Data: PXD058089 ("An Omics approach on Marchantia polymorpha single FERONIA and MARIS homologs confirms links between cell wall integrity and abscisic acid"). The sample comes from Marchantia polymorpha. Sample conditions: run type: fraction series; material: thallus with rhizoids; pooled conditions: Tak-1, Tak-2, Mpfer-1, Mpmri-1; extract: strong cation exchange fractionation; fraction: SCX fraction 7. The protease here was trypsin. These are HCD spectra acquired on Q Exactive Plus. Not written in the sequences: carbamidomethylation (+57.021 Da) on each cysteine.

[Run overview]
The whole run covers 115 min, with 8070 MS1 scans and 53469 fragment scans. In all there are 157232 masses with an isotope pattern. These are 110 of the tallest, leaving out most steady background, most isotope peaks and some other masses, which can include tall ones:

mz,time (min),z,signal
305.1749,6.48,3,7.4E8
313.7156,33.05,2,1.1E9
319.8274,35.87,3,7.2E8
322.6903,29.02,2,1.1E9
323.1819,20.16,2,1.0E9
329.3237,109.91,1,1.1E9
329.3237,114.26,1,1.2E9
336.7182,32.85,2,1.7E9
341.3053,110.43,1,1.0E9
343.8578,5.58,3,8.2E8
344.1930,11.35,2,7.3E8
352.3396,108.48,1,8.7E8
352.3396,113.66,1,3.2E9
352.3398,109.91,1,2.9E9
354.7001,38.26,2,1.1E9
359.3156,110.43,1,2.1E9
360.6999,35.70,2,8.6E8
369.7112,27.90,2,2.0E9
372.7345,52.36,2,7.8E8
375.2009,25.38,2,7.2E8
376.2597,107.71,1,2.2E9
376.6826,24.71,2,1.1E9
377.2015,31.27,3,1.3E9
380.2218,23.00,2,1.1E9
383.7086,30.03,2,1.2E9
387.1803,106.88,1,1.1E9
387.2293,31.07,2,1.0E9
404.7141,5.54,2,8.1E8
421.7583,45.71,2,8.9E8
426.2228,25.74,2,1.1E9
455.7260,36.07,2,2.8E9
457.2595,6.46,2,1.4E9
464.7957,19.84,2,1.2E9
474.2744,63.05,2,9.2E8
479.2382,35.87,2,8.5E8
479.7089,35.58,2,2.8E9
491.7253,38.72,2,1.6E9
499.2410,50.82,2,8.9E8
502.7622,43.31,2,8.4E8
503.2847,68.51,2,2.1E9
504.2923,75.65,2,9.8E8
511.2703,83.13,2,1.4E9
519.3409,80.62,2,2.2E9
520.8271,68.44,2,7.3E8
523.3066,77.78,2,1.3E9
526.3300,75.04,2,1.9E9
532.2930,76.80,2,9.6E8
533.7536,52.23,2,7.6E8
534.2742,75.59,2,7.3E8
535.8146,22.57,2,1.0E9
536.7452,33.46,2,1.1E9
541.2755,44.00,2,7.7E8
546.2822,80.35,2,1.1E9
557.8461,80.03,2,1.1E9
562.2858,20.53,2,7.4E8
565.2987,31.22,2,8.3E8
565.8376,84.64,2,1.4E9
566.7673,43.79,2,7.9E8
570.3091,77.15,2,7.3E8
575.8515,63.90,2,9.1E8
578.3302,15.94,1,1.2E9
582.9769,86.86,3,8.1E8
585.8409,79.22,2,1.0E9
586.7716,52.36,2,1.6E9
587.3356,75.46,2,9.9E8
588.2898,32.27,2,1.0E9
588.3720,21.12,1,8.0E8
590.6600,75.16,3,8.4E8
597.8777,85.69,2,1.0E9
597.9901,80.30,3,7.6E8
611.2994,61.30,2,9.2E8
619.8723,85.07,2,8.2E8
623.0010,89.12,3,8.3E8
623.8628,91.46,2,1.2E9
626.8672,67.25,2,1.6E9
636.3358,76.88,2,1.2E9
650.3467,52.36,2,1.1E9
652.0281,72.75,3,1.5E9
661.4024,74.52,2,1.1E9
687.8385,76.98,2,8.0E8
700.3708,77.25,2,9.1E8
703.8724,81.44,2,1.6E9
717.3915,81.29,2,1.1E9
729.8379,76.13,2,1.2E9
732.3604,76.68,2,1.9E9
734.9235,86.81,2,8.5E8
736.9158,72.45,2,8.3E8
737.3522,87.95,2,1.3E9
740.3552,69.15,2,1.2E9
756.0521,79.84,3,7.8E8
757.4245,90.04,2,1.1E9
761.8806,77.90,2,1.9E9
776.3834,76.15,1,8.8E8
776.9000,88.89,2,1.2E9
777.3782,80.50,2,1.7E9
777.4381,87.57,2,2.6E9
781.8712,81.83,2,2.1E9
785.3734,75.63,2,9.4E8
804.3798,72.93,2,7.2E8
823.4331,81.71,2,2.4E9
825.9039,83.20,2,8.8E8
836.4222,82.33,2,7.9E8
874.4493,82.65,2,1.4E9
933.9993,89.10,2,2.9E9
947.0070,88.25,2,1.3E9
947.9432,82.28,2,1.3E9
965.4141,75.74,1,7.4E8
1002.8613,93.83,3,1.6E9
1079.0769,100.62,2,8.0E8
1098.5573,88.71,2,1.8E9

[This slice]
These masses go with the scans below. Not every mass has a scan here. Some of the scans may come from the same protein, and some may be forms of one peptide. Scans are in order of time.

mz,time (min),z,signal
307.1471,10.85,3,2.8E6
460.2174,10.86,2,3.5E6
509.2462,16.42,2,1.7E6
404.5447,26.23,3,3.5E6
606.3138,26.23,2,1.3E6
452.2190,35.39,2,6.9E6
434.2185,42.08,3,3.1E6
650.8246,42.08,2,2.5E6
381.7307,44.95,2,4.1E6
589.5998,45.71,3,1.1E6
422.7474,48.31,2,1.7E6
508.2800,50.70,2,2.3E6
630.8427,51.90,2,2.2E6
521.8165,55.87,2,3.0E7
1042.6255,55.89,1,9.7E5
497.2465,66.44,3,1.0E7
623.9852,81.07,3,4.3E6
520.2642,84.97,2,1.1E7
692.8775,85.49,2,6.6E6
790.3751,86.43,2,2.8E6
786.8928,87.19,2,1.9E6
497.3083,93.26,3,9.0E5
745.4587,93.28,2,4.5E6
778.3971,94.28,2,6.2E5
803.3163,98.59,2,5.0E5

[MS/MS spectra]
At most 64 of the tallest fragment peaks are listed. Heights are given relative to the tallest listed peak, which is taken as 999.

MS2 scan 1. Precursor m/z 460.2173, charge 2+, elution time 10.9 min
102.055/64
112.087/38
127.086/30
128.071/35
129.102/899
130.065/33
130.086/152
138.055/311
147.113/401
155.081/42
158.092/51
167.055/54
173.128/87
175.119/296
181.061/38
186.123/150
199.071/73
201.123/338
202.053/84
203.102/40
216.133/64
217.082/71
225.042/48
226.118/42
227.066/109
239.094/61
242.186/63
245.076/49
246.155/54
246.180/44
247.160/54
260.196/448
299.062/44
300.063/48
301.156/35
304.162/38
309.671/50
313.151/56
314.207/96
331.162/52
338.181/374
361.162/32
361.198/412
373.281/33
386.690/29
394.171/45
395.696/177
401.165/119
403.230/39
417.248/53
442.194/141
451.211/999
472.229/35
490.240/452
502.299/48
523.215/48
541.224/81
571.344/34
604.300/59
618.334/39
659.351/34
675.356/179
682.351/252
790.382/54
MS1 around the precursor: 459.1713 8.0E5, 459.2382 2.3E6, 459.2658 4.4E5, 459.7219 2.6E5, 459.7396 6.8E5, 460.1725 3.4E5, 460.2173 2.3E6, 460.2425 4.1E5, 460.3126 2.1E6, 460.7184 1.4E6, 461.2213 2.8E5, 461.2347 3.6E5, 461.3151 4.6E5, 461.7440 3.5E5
Top candidate: EDGKEWR, 99%
Protein: DUF3598 domain-containing protein (Mp_3g21680, A0AAF6B3B5)
Marked peaks: 451.211 [p-18^2+], 490.240 [y3], 361.198 [y2], 338.181 [y5^2+], 175.119 [y1], 675.356 [y5], 395.696 [y6^2+], 186.123 [internal GK], 227.066 [b2-18], 541.224 [b5-18], 217.082 [a2], 102.055 [a1], 790.382 [y6], 158.092 [y1-17], 309.671 [y4^2+], 245.076 [b2], 618.334 [y4], 112.087 [immonium R-17], 301.156 [y4-17^2+], 472.229 [y3-18], 386.690 [y6-18^2+]

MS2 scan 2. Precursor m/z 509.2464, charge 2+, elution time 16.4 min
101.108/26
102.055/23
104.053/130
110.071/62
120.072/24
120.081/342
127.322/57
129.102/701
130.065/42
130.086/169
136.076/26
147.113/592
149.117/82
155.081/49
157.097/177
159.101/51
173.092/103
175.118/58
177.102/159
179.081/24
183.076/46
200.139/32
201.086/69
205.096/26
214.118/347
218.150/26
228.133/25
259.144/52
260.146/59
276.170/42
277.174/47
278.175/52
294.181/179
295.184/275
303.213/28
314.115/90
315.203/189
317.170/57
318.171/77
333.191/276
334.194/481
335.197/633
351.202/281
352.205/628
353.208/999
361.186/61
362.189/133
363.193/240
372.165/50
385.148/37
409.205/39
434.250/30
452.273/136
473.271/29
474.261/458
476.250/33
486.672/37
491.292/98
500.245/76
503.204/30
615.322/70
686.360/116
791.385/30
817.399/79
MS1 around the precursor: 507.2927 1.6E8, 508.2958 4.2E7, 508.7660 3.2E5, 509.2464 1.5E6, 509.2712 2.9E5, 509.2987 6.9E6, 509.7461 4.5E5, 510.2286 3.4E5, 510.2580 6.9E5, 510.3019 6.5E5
Top candidate: EAMAYHPAK, 99%
Protein: DUF3598 domain-containing protein (Mp_3g21680, A0AAF6B3B5)
Marked peaks: 129.102 [y1-18], 147.113 [y1], 315.203 [y3], 130.086 [y1-17], 104.053 [immonium M], 686.360 [y6], 173.092 [a2], 314.115 [b3-18], 817.399 [y7], 500.245 [p-18^2+], 615.322 [y5], 201.086 [b2], 110.071 [immonium H], 372.165 [internal AYH], 183.076 [b2-18], 409.205 [y7^2+], 385.148 [b4-18], 200.139 [y2-18], 503.204 [internal MAYH], 434.250 [y4-18], 101.108 [immonium K], 218.150 [y2], 136.076 [immonium Y], 102.055 [a1]

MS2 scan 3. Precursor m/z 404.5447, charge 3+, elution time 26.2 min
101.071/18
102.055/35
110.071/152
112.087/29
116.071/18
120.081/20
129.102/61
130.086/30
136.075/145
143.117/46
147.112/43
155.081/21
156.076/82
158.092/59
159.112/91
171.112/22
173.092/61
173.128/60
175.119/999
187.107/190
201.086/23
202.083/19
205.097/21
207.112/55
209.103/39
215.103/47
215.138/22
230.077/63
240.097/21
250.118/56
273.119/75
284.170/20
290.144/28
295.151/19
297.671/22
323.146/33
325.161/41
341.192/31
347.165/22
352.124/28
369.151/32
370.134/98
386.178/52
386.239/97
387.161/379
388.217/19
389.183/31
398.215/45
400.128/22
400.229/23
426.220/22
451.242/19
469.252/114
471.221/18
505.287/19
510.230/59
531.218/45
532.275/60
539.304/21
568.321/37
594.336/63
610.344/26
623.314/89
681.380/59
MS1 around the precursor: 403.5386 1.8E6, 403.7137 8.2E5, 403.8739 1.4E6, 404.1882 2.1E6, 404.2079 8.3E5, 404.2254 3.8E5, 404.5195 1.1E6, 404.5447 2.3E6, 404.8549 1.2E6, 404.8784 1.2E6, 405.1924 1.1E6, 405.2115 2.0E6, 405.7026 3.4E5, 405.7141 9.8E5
Top candidate: IEQCLVAGGHK, 90%
Protein: DUF3598 domain-containing protein (Mp_3g21680, A0AAF6B3B5)
Marked peaks: 110.071 [immonium H], 469.252 [y5], 129.102 [y1-18], 531.218 [b4], 398.215 [y4], 147.112 [y1], 568.321 [y6], 102.055 [immonium E], 341.192 [y3], 130.086 [y1-17], 215.138 [a2], 284.170 [y2], 101.071 [immonium Q]

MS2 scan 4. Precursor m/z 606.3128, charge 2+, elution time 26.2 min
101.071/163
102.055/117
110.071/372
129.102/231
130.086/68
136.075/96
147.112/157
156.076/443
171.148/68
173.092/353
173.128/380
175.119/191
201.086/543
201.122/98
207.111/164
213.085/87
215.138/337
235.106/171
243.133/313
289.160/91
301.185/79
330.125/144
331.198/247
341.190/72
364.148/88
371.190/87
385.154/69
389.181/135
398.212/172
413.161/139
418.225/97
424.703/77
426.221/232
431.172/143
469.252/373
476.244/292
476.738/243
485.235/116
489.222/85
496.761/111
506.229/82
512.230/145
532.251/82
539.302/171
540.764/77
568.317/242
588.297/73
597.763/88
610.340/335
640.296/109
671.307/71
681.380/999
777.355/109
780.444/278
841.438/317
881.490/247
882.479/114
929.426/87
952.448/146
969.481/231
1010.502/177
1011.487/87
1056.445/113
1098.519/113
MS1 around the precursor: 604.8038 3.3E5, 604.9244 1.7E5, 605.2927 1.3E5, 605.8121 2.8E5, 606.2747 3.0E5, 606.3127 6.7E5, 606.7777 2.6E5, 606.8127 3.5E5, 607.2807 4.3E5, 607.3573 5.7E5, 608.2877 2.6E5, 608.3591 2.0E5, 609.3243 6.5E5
The same neutral mass as scan 3, at another charge and at about the same time. Recurring here: scan 3's y1, y3, y4, y5 and y6.
Top candidate: IEQCLVAGGHK, 99%
Protein: DUF3598 domain-containing protein (Mp_3g21680, A0AAF6B3B5)
Marked peaks: 469.252 [y5], 110.071 [immonium H], 215.138 [a2], 841.438 [y8], 243.133 [b2], 476.738 [y9-17^2+], 568.317 [y6], 129.102 [y1-18], 969.481 [y9], 398.212 [y4], 101.071 [immonium Q], 147.112 [y1], 952.448 [y9-17], 102.055 [immonium E], 1098.519 [y10], 371.190 [b3], 540.764 [y10-18^2+], 341.190 [y3], 130.086 [y1-17]

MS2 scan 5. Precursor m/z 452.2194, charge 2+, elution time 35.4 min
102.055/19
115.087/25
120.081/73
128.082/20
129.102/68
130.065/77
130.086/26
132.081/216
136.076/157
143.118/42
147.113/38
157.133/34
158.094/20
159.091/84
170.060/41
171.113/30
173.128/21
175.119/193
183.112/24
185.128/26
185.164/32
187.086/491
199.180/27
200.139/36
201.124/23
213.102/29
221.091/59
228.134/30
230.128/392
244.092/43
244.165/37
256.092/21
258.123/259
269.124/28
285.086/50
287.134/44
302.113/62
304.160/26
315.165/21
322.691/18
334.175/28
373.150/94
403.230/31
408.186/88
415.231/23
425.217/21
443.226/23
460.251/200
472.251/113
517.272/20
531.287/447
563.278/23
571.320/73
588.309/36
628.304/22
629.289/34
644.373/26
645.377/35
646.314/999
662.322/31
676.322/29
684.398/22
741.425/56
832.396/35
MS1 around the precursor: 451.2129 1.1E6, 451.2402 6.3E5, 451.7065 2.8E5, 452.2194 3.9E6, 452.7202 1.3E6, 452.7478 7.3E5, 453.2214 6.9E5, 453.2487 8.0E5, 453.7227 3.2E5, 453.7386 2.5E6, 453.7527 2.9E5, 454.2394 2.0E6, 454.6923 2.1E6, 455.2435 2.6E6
Top candidate: AWDAGVER, 99%
Protein: TatD related DNase (Mp_6g01840, A0AAF6BMJ4)
Marked peaks: 646.314 [y6], 531.287 [y5], 230.128 [a2], 258.123 [b2], 460.251 [y4], 175.119 [y1], 373.150 [b3], 408.186 [y7-17^2+], 159.091 [immonium W], 302.113 [internal WD], 287.134 [y2-17], 244.092 [internal DAG], 832.396 [y7], 629.289 [y6-17], 403.230 [y3], 228.134 [internal AGV], 304.160 [y2], 443.226 [y4-17], 628.304 [y6-18], 158.094 [y1-17], 102.055 [immonium E]

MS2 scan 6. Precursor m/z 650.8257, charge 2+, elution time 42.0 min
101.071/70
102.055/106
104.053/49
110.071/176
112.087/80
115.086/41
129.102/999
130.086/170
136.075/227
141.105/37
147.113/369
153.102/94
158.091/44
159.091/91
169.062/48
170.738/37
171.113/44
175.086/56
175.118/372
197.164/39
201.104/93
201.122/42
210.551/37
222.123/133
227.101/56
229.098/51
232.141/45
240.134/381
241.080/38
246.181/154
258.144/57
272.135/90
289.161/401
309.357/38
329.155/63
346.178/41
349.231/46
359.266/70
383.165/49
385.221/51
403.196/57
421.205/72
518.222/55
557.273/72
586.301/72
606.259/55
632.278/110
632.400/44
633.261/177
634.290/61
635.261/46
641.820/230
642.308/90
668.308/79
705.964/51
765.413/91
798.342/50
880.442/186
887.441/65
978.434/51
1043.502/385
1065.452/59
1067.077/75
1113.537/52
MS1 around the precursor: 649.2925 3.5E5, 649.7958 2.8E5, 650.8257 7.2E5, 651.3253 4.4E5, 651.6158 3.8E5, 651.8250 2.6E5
Top candidate: EKYDENYLVK, 98%
Protein: TatD related DNase (Mp_6g01840, A0AAF6BMJ4)
Marked peaks: 129.102 [y1-18], 1043.502 [y8], 240.134 [b2-18], 147.113 [y1], 641.820 [p-18^2+], 136.075 [immonium Y], 880.442 [y7], 130.086 [y1-17], 246.181 [y2], 102.055 [a1], 765.413 [y6], 642.308 [p-17^2+], 421.205 [b3], 586.301 [y9^2+], 359.266 [y3], 403.196 [b3-18], 258.144 [b2], 518.222 [b4-18]

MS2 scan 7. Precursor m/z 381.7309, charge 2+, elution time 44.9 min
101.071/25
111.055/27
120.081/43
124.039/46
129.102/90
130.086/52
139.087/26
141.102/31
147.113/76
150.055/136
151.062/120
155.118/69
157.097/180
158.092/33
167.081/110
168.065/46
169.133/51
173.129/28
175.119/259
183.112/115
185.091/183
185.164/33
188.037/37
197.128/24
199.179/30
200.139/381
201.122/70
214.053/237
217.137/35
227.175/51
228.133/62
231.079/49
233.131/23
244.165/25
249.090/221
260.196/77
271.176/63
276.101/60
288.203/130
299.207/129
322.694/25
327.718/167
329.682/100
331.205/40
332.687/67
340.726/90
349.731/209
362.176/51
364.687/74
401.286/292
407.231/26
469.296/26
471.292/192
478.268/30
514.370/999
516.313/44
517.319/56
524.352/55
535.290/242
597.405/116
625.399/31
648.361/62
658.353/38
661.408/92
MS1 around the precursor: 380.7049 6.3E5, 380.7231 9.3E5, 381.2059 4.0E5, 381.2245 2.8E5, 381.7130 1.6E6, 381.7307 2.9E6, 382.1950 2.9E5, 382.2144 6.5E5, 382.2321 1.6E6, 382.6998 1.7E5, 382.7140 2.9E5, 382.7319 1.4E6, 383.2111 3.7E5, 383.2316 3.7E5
Top candidate: KVAGM(ox)LK, 70% / ISSSVIR via the M+1 peak, 5%
The evidence is split between these peptides.
Protein: Transferase (AXG93_1660s1010, A0A176VSD4), if the peptide is right
Marked peaks for the first candidate: 535.290 [y5], 349.731 [p-64^2+], 471.292 [y5-64], 299.207 [b3], 129.102 [y1-18], 260.196 [y2], 147.113 [y1], 130.086 [y1-17], 407.231 [y3]

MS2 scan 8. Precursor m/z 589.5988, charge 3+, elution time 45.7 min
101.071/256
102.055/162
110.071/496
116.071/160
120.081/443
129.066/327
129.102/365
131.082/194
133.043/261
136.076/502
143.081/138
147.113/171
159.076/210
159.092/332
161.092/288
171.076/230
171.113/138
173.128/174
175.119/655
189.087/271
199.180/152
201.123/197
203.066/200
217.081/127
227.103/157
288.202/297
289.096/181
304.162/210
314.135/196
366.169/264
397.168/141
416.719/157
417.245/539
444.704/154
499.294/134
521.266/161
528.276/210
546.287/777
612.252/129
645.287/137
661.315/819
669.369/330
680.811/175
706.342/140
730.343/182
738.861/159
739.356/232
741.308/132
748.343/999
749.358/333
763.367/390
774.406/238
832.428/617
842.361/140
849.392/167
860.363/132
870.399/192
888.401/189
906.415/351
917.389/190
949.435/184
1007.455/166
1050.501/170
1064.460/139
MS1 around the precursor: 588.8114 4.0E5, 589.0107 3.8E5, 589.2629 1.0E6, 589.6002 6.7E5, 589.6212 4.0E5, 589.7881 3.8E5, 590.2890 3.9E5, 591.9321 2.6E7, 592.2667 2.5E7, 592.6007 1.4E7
Top candidate: AGCVHSFTGTSDELER via the M+1 peak, 99%
Protein: TatD related DNase (Mp_6g01840, A0AAF6BMJ4)
Marked peaks: 748.343 [y6], 661.315 [y5], 546.287 [y4], 175.119 [y1], 417.245 [y3], 110.071 [immonium H], 120.081 [immonium F], 906.415 [y8], 129.066 [b2], 161.092 [internal TS-28], 189.087 [internal TS], 133.043 [immonium C(cam)], 101.071 [a2], 739.356 [y13^2+], 171.076 [internal TS-18], 528.276 [y4-18], 159.076 [internal TG], 304.162 [y2], 203.066 [internal SD], 131.082 [internal TG-28], 917.389 [b9], 888.401 [y8-18], 730.343 [y6-18], 289.096 [b3], 680.811 [y12-18^2+], 849.392 [y7], 1007.455 [y9], 102.055 [immonium E], 444.704 [y8-18^2+], 842.361 [b8-18], 860.363 [b8], 741.308 [b7-18], 612.252 [b6]

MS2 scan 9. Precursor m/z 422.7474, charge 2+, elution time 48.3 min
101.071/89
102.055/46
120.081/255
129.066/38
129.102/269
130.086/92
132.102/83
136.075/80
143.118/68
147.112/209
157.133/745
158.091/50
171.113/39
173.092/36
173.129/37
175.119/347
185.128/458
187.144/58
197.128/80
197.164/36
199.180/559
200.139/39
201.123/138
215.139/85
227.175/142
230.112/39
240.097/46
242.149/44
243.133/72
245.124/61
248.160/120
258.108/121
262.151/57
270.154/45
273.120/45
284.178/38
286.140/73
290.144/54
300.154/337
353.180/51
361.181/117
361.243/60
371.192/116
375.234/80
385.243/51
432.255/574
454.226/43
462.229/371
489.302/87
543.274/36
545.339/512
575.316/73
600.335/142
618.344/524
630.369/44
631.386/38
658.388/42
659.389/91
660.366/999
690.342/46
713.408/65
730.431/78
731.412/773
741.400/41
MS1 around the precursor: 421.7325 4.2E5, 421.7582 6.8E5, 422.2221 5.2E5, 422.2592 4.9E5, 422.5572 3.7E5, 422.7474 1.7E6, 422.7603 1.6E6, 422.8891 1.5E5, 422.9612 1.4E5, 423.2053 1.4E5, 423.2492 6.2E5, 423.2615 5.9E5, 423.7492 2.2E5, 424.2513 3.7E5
Top candidate: LADLGISR, 99%
Protein: a variant or close relative of Protein kinase domain-containing protein (AXG93_3472s1030, A0A176WMU2)
Marked peaks: 660.366 [y6], 157.133 [a2], 432.255 [y4], 545.339 [y5], 185.128 [b2], 175.119 [y1], 300.154 [b3], 201.123 [internal IS], 375.234 [y3], 286.140 [internal DLG], 143.118 [internal LG-28], 245.124 [y2-17], 262.151 [y2], 158.091 [y1-17], 171.113 [internal LG], 173.129 [internal IS-28]

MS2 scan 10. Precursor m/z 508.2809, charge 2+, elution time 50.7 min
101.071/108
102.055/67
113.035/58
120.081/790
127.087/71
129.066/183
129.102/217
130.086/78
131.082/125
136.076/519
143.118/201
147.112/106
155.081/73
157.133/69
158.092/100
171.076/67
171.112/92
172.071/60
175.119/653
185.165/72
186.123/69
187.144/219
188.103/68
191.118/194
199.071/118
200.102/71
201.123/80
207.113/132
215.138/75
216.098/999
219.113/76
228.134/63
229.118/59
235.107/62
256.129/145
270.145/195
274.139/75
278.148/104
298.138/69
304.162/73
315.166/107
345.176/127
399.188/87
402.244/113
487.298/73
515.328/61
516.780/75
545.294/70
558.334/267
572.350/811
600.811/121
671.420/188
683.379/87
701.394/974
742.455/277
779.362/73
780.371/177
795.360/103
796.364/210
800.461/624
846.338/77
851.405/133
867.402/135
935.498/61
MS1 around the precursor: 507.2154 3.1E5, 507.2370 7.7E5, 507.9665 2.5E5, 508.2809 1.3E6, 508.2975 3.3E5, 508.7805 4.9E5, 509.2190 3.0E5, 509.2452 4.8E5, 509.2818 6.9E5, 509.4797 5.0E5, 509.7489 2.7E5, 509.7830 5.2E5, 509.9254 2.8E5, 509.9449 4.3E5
Top candidate: TNVEGINLR, 99%
Protein: Protein kinase domain-containing protein (AXG93_3472s1030, A0A176WMU2)
Marked peaks: 216.098 [b2], 701.394 [y6], 572.350 [y5], 175.119 [y1], 800.461 [y7], 143.118 [internal GI-28], 199.071 [b2-17], 402.244 [y3], 315.166 [b3], 158.092 [y1-17], 171.112 [internal GI], 683.379 [y6-18], 201.123 [internal VE-28], 298.138 [b3-17], 188.103 [a2], 102.055 [immonium E], 228.134 [internal IN], 515.328 [y4], 229.118 [internal VE]

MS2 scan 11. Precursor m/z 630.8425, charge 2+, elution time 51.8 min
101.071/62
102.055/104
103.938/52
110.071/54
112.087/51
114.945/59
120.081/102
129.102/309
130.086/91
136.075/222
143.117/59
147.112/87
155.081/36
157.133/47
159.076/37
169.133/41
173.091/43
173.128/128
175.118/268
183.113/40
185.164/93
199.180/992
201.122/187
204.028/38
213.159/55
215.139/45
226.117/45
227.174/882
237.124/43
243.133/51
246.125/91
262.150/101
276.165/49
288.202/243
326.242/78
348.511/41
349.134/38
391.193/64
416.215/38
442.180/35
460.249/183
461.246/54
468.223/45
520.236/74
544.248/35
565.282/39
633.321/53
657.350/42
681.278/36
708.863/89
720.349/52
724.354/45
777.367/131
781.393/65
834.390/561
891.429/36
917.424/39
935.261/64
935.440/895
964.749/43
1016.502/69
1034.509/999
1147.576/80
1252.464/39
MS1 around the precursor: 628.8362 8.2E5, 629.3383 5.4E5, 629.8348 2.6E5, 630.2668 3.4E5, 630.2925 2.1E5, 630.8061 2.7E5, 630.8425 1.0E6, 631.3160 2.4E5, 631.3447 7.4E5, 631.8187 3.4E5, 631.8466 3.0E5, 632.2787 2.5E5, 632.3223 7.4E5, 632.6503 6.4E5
Top candidate: IIVTGGSLEESR, 99%
Protein: TatD related DNase (Mp_6g01840, A0AAF6BMJ4)
Marked peaks: 1034.509 [y10], 199.180 [a2], 935.440 [y9], 227.174 [b2], 834.390 [y8], 175.118 [y1], 201.122 [internal VT], 777.367 [y7], 173.128 [internal VT-28], 102.055 [immonium E], 262.150 [y2], 185.164 [internal IV-28], 326.242 [b3], 520.236 [y4], 1016.502 [y10-18], 391.193 [y3], 213.159 [internal IV], 633.321 [y5], 720.349 [y6], 112.087 [immonium R-17], 243.133 [internal LE], 468.223 [y9^2+], 215.139 [internal LE-28], 183.113 [internal VT-18], 917.424 [y9-18], 159.076 [internal TG]

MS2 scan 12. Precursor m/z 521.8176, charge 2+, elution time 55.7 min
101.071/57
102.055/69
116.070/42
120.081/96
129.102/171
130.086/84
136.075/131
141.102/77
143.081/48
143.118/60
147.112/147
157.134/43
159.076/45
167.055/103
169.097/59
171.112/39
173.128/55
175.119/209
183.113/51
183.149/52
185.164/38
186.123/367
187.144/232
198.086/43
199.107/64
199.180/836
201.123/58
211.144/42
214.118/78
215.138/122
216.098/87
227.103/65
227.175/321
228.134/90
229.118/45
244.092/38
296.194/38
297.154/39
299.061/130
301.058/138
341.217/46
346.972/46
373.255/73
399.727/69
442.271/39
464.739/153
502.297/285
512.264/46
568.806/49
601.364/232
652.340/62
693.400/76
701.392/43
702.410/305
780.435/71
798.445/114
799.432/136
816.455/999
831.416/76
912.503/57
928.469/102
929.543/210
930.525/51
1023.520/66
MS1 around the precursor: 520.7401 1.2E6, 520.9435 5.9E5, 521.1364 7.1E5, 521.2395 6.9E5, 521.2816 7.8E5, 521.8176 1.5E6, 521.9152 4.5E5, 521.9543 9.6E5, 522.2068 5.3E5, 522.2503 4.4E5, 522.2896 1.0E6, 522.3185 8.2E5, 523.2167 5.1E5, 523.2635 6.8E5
Top candidate: ILNTVEVVR, 99%
Protein: DUF3598 domain-containing protein (Mp_3g21680, A0AAF6B3B5)
Marked peaks: 816.455 [y7], 199.180 [a2], 227.175 [b2], 702.410 [y6], 502.297 [y4], 601.364 [y5], 929.543 [y8], 175.119 [y1], 799.432 [y7-17], 798.445 [y7-18], 228.134 [internal LN], 216.098 [internal NT], 373.255 [y3], 102.055 [immonium E], 399.727 [y7-18^2+], 201.123 [internal TV], 173.128 [internal TV-28], 183.113 [internal TV-18], 341.217 [b3], 229.118 [internal VE], 198.086 [internal NT-18]

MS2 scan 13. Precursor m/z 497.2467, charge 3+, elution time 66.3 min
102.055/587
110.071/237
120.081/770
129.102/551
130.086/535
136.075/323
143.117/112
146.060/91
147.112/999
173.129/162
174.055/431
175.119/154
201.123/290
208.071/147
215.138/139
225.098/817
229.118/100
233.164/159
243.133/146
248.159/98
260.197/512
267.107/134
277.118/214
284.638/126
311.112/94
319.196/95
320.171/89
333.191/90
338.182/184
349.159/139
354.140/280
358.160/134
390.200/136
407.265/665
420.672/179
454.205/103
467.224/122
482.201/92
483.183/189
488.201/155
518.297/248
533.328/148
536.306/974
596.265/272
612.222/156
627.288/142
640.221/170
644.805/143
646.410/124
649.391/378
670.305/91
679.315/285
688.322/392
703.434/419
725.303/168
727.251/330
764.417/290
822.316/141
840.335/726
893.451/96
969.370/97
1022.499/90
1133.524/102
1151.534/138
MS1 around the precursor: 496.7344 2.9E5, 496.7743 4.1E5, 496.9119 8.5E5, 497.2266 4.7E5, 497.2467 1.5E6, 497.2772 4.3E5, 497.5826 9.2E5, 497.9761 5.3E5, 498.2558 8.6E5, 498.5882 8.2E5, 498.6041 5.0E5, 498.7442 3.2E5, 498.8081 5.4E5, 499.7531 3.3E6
Top candidate: ISHEEEDLEFLK via the M+1 peak, 99%
Protein: DUF3598 domain-containing protein (Mp_3g21680, A0AAF6B3B5)
Marked peaks: 147.112 [y1], 536.306 [y4], 225.098 [internal SH], 120.081 [immonium F], 840.335 [b7], 407.265 [y3], 102.055 [immonium E], 129.102 [y1-18], 130.086 [y1-17], 260.197 [y2], 688.322 [y11^2+], 649.391 [y5], 201.123 [b2], 764.417 [y6], 679.315 [y11-18^2+], 354.140 [internal SHE], 596.265 [b5], 518.297 [y4-18], 110.071 [immonium H], 277.118 [internal EF], 483.183 [internal SHEE], 338.182 [b3], 420.672 [b7^2+], 725.303 [b6], 173.129 [a2], 243.133 [internal LE], 644.805 [y10^2+], 215.138 [internal LE-28], 1151.534 [y9], 390.200 [internal LEF], 267.107 [internal HE], 358.160 [internal EDL], 467.224 [b4], 1133.524 [y9-18], 229.118 [internal DL], 893.451 [y7], 1022.499 [y8], 320.171 [b3-18]

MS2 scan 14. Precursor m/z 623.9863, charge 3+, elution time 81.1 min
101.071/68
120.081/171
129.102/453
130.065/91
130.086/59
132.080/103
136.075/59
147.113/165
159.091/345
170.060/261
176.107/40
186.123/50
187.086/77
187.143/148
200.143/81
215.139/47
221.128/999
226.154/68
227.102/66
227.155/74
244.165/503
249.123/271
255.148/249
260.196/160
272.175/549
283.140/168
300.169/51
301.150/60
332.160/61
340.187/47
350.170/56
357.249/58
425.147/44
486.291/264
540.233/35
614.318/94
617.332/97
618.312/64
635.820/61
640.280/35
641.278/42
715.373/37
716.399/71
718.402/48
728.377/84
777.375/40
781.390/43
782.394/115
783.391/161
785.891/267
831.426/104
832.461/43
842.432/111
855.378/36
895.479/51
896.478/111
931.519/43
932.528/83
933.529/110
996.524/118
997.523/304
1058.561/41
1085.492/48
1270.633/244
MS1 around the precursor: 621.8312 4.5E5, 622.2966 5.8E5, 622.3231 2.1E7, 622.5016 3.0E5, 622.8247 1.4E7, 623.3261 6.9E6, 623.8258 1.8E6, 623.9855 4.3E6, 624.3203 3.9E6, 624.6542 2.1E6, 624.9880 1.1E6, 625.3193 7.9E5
Top candidate: WIN(deam)GKPDNLDVMPELK, 90%
Protein: DUF3598 domain-containing protein (Mp_3g21680, A0AAF6B3B5)
Marked peaks: 272.175 [a2], 129.102 [y1-18], 159.091 [immonium W], 785.891 [y14^2+], 486.291 [y4], 1270.633 [y11], 147.113 [y1], 260.196 [y2], 842.432 [y15^2+], 831.426 [y7], 617.332 [y5], 728.377 [y13^2+], 716.399 [y6], 618.312 [p-17^3+], 635.820 [y11^2+], 301.150 [internal N(deam)GK], 130.086 [y1-17], 300.169 [b2], 340.187 [internal PEL], 1058.561 [y9], 777.375 [y14-17^2+]

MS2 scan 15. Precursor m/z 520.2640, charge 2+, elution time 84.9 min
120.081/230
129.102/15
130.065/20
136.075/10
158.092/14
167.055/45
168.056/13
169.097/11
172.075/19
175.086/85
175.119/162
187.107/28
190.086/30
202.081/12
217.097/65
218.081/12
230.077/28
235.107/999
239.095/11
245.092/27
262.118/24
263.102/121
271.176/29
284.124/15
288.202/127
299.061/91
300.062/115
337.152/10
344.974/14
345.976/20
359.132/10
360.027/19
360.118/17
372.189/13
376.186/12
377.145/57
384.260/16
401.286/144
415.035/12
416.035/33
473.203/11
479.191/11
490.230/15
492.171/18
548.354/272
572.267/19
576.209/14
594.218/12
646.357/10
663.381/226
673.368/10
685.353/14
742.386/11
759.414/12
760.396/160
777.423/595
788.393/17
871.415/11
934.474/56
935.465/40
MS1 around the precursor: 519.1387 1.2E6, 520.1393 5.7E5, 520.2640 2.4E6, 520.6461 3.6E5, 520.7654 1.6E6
Top candidate: DFNDFLLR, 99%
Protein: Caffeoyl-CoA O-methyltransferase (AXG93_3822s1390, A0A176WLH5)
Marked peaks: 235.107 [a2], 777.423 [y6], 548.354 [y4], 120.081 [immonium F], 663.381 [y5], 175.119 [y1], 760.396 [y6-17], 401.286 [y3], 288.202 [y2], 263.102 [b2], 377.145 [b3], 271.176 [y2-17], 230.077 [internal ND], 245.092 [b2-18], 262.118 [internal FN], 492.171 [b4], 360.118 [b3-17], 384.260 [y3-17], 490.230 [internal NDFL], 158.092 [y1-17], 202.081 [internal ND-28], 759.414 [y6-18], 376.186 [internal DFL], 646.357 [y5-17], 359.132 [b3-18]

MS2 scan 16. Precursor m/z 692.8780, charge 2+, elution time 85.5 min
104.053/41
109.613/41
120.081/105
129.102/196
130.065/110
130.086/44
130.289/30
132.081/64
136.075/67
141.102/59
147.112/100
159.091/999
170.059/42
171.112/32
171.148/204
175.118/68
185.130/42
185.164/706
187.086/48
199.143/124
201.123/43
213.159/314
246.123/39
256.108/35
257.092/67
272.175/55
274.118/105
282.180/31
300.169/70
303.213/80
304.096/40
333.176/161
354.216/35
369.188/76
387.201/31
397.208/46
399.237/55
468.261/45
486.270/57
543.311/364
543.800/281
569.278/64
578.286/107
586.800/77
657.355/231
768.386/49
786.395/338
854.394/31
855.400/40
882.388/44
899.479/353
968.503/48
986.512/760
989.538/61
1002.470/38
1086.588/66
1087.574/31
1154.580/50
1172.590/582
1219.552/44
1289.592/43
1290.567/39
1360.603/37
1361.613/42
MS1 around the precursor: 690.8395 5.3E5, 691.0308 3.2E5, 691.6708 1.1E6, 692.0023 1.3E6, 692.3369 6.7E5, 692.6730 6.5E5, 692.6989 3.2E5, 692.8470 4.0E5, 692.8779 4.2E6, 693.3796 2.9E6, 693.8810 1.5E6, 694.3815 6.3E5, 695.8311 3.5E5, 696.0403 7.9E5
Top candidate: VLWSLENPLGEK, 99%
Protein: DUF3598 domain-containing protein (Mp_3g21680, A0AAF6B3B5)
Marked peaks: 159.091 [immonium W], 986.512 [y9], 185.164 [a2], 1172.590 [y10], 543.311 [y5], 899.479 [y8], 786.395 [y7], 213.159 [b2], 657.355 [y6], 129.102 [y1-18], 333.176 [y3], 578.286 [y10-17^2+], 274.118 [internal WS], 147.112 [y1], 586.800 [y10^2+], 369.188 [internal LWS-18], 300.169 [internal LW], 486.270 [b4], 272.175 [internal LW-28], 399.237 [b3], 1154.580 [y10-18], 768.386 [y7-18], 968.503 [y9-18], 397.208 [internal PLGE], 468.261 [b4-18], 130.086 [y1-17], 201.123 [internal SL], 246.123 [internal WS-28], 256.108 [internal WS-18], 171.112 [internal LG], 387.201 [internal LWS]

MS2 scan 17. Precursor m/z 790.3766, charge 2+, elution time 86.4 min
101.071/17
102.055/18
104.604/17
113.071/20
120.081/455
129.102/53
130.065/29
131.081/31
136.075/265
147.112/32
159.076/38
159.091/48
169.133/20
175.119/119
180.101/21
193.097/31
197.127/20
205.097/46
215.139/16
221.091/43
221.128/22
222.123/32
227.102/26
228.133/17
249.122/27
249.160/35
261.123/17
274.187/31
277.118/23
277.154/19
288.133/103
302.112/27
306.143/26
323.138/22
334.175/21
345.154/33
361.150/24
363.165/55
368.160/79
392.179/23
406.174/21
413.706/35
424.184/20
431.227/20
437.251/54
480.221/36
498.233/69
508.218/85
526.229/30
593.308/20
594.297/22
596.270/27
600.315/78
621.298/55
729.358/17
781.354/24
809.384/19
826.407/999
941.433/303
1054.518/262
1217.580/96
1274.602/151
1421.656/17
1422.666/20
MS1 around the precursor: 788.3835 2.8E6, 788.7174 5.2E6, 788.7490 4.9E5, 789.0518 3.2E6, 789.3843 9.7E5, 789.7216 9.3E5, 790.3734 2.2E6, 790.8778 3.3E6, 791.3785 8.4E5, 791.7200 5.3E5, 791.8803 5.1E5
Top candidate: GTFGYLDPEYYVR, 99%
Protein: Protein kinase domain-containing protein (AXG93_3472s1030, A0A176WMU2)
Marked peaks: 826.407 [y6], 120.081 [immonium F], 941.433 [y7], 136.075 [immonium Y], 1054.518 [y8], 1274.602 [y10], 175.119 [y1], 288.133 [b3-18], 1217.580 [y9], 508.218 [b5-18], 368.160 [internal FGY], 600.315 [y4], 498.233 [a5], 363.165 [b4], 621.298 [b6-18], 437.251 [y3], 205.097 [internal FG], 221.091 [internal GY], 159.076 [b2], 413.706 [y6^2+], 249.160 [internal YL-28], 345.154 [b4-18], 274.187 [y2], 193.097 [internal GY-28], 131.081 [a2], 526.229 [b5], 249.122 [internal TF], 227.102 [internal PE], 306.143 [b3], 392.179 [internal YLD], 221.128 [internal TF-28], 334.175 [internal GYL], 277.154 [internal YL], 809.384 [y6-17], 102.055 [immonium E], 729.358 [y5]

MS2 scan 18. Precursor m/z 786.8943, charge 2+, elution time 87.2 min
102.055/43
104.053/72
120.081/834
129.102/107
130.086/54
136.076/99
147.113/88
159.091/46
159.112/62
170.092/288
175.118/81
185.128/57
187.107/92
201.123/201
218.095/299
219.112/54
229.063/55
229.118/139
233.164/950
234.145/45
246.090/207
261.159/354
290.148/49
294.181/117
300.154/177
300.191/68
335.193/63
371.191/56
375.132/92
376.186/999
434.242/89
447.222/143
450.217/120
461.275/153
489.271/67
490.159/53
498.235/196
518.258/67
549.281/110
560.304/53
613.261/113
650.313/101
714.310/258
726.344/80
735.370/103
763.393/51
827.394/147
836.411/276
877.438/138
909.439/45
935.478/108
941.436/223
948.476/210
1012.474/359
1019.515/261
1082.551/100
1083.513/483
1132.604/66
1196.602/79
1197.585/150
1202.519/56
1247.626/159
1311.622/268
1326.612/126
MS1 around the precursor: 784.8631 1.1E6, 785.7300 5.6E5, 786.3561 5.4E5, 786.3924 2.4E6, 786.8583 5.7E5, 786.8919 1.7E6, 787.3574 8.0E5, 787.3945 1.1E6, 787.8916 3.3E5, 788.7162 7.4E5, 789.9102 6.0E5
Top candidate: FIDIAANLTDGM(ox)FK via the M+1 peak, 99%
Protein: TatD related DNase (Mp_6g01840, A0AAF6BMJ4)
Marked peaks: 376.186 [b3], 233.164 [a2], 120.081 [immonium F], 1083.513 [y10], 1012.474 [y9], 261.159 [b2], 1311.622 [y12], 1019.515 [y10-64], 714.310 [y6], 941.436 [y8], 948.476 [y9-64], 201.123 [internal ID-28], 498.235 [y4], 300.154 [internal DIA], 1247.626 [y12-64], 461.275 [a4], 827.394 [y7], 229.118 [internal ID], 877.438 [y8-64], 294.181 [y2], 613.261 [y5], 129.102 [y1-18], 650.313 [y6-64], 434.242 [y4-64], 147.113 [y1], 1196.602 [y11], 104.053 [immonium M], 489.271 [b4], 1132.604 [y11-64], 185.128 [internal IA], 371.191 [internal DIAA], 130.086 [y1-17], 560.304 [b5], 763.393 [y7-64]

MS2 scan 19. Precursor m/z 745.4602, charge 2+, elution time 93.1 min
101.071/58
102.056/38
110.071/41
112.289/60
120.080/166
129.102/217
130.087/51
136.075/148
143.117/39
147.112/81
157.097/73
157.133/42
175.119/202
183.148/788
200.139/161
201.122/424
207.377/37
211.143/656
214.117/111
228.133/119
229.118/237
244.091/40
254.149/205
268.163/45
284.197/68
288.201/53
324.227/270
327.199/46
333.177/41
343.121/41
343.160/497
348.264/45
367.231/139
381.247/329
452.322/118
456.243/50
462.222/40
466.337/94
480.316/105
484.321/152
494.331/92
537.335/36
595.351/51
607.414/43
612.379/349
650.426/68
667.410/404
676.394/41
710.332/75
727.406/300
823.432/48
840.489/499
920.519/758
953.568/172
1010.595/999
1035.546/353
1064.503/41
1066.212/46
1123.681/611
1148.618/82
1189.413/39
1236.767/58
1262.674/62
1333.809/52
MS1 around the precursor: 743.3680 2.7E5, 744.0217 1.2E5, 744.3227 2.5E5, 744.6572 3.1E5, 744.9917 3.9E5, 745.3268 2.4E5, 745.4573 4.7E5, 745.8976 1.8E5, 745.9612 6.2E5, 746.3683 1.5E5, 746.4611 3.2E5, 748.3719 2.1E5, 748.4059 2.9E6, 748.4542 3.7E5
Top candidate: GVPILGIIDQPVLR, 99%
Protein: histidinol-phosphatase (AXG93_59s1040, A0A176W2K3)
Marked peaks: 1010.595 [y9], 183.148 [internal PI-28], 211.143 [internal PI], 1123.681 [y10], 840.489 [y7], 201.122 [internal ID-28], 667.410 [y12^2+], 612.379 [y5], 381.247 [internal PILG], 727.406 [y6], 324.227 [internal PIL], 229.118 [internal ID], 129.102 [a2], 254.149 [b3], 175.119 [y1], 953.568 [y8], 484.321 [y4], 367.231 [b4], 452.322 [a5], 480.316 [b5], 494.331 [internal PILGI], 157.097 [b2], 650.426 [b7], 284.197 [internal ILG], 1236.767 [y11], 101.071 [immonium Q], 288.201 [y2], 1333.809 [y12], 595.351 [y5-17], 607.414 [internal PILGII], 244.091 [internal DQ], 537.335 [b6]

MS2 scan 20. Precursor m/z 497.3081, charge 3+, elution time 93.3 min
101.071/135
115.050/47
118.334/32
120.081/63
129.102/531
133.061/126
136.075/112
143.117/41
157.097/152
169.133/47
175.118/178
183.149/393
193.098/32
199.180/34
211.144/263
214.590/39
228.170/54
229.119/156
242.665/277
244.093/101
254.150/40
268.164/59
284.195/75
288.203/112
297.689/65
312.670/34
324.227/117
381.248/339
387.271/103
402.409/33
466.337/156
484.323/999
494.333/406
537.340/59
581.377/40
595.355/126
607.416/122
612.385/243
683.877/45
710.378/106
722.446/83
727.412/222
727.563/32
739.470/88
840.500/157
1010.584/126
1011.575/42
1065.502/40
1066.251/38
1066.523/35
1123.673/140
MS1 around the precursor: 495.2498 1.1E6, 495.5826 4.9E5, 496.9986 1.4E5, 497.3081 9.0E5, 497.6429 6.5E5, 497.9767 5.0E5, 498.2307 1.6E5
The same neutral mass as scan 19, in a different charge state and at about the same time. Shared peaks include scan 19's y1, y2, y4, y5, y6, y7, y9 and y10.
Top candidate: GVPILGIIDQPVLR, 99%
Protein: histidinol-phosphatase (AXG93_59s1040, A0A176W2K3)
Marked peaks: 484.323 [y4], 129.102 [a2], 494.333 [internal PILGI], 183.149 [internal PI-28], 381.248 [internal PILG], 242.665 [y4^2+], 211.144 [internal PI], 612.385 [y5], 727.412 [y6], 175.118 [y1], 840.500 [y7], 229.119 [internal ID], 157.097 [b2], 1123.673 [y10], 101.071 [immonium Q], 595.355 [y5-17], 1010.584 [y9], 607.416 [internal PILGII], 324.227 [internal PIL], 288.203 [y2], 710.378 [y6-17], 387.271 [y3], 244.093 [internal DQ], 284.195 [internal ILG], 537.340 [b6], 254.150 [b3]

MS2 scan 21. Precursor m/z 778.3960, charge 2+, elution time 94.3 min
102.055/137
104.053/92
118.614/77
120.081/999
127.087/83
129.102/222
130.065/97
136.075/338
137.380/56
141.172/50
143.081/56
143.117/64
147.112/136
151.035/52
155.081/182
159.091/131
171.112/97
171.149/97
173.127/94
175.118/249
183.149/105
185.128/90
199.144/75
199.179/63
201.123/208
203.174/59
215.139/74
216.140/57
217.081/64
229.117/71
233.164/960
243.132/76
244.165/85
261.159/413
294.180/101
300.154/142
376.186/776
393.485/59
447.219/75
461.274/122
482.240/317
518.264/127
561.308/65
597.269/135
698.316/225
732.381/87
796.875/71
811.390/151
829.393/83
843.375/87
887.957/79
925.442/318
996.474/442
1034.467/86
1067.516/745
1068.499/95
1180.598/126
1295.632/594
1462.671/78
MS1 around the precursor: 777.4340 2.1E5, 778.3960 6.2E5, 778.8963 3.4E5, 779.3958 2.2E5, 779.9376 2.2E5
Top candidate: FIDIAANLTDGMFK, 99%
Protein: TatD related DNase (Mp_6g01840, A0AAF6BMJ4)
Marked peaks: 120.081 [immonium F], 233.164 [a2], 376.186 [b3], 1067.516 [y10], 1295.632 [y12], 996.474 [y9], 261.159 [b2], 925.442 [y8], 482.240 [y4], 698.316 [y6], 129.102 [y1-18], 201.123 [internal ID-28], 300.154 [internal DIA], 147.112 [y1], 597.269 [y5], 1180.598 [y11], 294.180 [y2], 104.053 [immonium M], 185.128 [internal IA], 215.139 [internal LT], 229.117 [internal ID], 217.081 [internal TD], 143.081 [internal AA]

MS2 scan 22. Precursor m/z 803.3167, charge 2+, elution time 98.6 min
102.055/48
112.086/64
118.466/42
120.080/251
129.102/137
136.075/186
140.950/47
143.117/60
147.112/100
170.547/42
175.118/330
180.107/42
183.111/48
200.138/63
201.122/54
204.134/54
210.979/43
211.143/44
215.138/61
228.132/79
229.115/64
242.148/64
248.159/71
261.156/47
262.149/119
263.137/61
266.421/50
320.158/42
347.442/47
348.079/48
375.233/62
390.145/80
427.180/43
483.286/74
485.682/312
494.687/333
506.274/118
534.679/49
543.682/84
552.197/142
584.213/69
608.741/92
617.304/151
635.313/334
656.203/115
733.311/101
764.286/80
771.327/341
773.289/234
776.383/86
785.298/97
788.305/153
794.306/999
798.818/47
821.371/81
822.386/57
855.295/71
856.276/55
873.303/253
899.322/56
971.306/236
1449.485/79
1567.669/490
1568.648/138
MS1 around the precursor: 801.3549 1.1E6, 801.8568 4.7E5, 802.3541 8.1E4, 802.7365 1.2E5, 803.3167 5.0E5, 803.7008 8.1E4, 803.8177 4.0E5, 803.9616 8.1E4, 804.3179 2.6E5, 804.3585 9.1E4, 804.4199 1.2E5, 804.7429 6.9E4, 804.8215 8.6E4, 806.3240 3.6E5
Top candidate: not identified

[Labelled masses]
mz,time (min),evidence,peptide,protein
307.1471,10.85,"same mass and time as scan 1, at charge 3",EDGKEWR,DUF3598 domain-containing protein (A0AAF6B3B5)
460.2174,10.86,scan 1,EDGKEWR,DUF3598 domain-containing protein (A0AAF6B3B5)
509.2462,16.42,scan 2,EAMAYHPAK,DUF3598 domain-containing protein (A0AAF6B3B5)
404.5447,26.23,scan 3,IEQCLVAGGHK,DUF3598 domain-containing protein (A0AAF6B3B5)
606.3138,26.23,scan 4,IEQCLVAGGHK,DUF3598 domain-containing protein (A0AAF6B3B5)
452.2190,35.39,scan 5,AWDAGVER,TatD related DNase (A0AAF6BMJ4)
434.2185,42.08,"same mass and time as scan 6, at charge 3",EKYDENYLVK,TatD related DNase (A0AAF6BMJ4)
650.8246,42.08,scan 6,EKYDENYLVK,TatD related DNase (A0AAF6BMJ4)
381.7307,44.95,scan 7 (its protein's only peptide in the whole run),KVAGM(ox)LK (uncertain),"Transferase (A0A176VSD4), if the peptide is right (rests on one peptide)"
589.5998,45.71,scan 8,AGCVHSFTGTSDELER via the M+1 peak,TatD related DNase (A0AAF6BMJ4)
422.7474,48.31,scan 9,LADLGISR,a variant or close relative of Protein kinase domain-containing protein (A0A176WMU2)
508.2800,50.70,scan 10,TNVEGINLR,Protein kinase domain-containing protein (A0A176WMU2)
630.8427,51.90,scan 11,IIVTGGSLEESR,TatD related DNase (A0AAF6BMJ4)
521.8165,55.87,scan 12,ILNTVEVVR,DUF3598 domain-containing protein (A0AAF6B3B5)
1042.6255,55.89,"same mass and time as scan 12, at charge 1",ILNTVEVVR,DUF3598 domain-containing protein (A0AAF6B3B5)
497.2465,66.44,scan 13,ISHEEEDLEFLK via the M+1 peak,DUF3598 domain-containing protein (A0AAF6B3B5)
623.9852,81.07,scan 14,WIN(deam)GKPDNLDVMPELK,DUF3598 domain-containing protein (A0AAF6B3B5)
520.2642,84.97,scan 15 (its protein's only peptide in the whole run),DFNDFLLR,Caffeoyl-CoA O-methyltransferase (A0A176WLH5) (rests on one peptide)
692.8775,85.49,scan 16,VLWSLENPLGEK,DUF3598 domain-containing protein (A0AAF6B3B5)
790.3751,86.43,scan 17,GTFGYLDPEYYVR,Protein kinase domain-containing protein (A0A176WMU2)
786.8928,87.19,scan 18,FIDIAANLTDGM(ox)FK via the M+1 peak,TatD related DNase (A0AAF6BMJ4)
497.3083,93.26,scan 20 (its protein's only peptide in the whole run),GVPILGIIDQPVLR,histidinol-phosphatase (A0A176W2K3) (rests on one peptide)
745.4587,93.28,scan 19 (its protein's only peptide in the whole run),GVPILGIIDQPVLR,histidinol-phosphatase (A0A176W2K3) (rests on one peptide)
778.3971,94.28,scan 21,FIDIAANLTDGMFK,TatD related DNase (A0AAF6BMJ4)
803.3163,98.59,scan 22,unknown,-

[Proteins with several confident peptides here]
- Scans 1, 2, 3, 4, 12, 13, 14 and 16: 7 peptides of DUF3598 domain-containing protein (Mp_3g21680, A0AAF6B3B5). These scans cover residues 172-183, 250-258, 277-288, 369-384, 392-398, 511-521 and 591-599 of its 708 residues.
- Scans 5, 6, 8, 11, 18 and 21: 5 peptides of TatD related DNase (Mp_6g01840, A0AAF6BMJ4). These scans cover residues 6-19, 39-58, 173-188 and 252-261 of its 321 residues.
- Scans 9, 10 and 17: 3 peptides of Protein kinase domain-containing protein (AXG93_3472s1030, A0A176WMU2) or of its close relatives.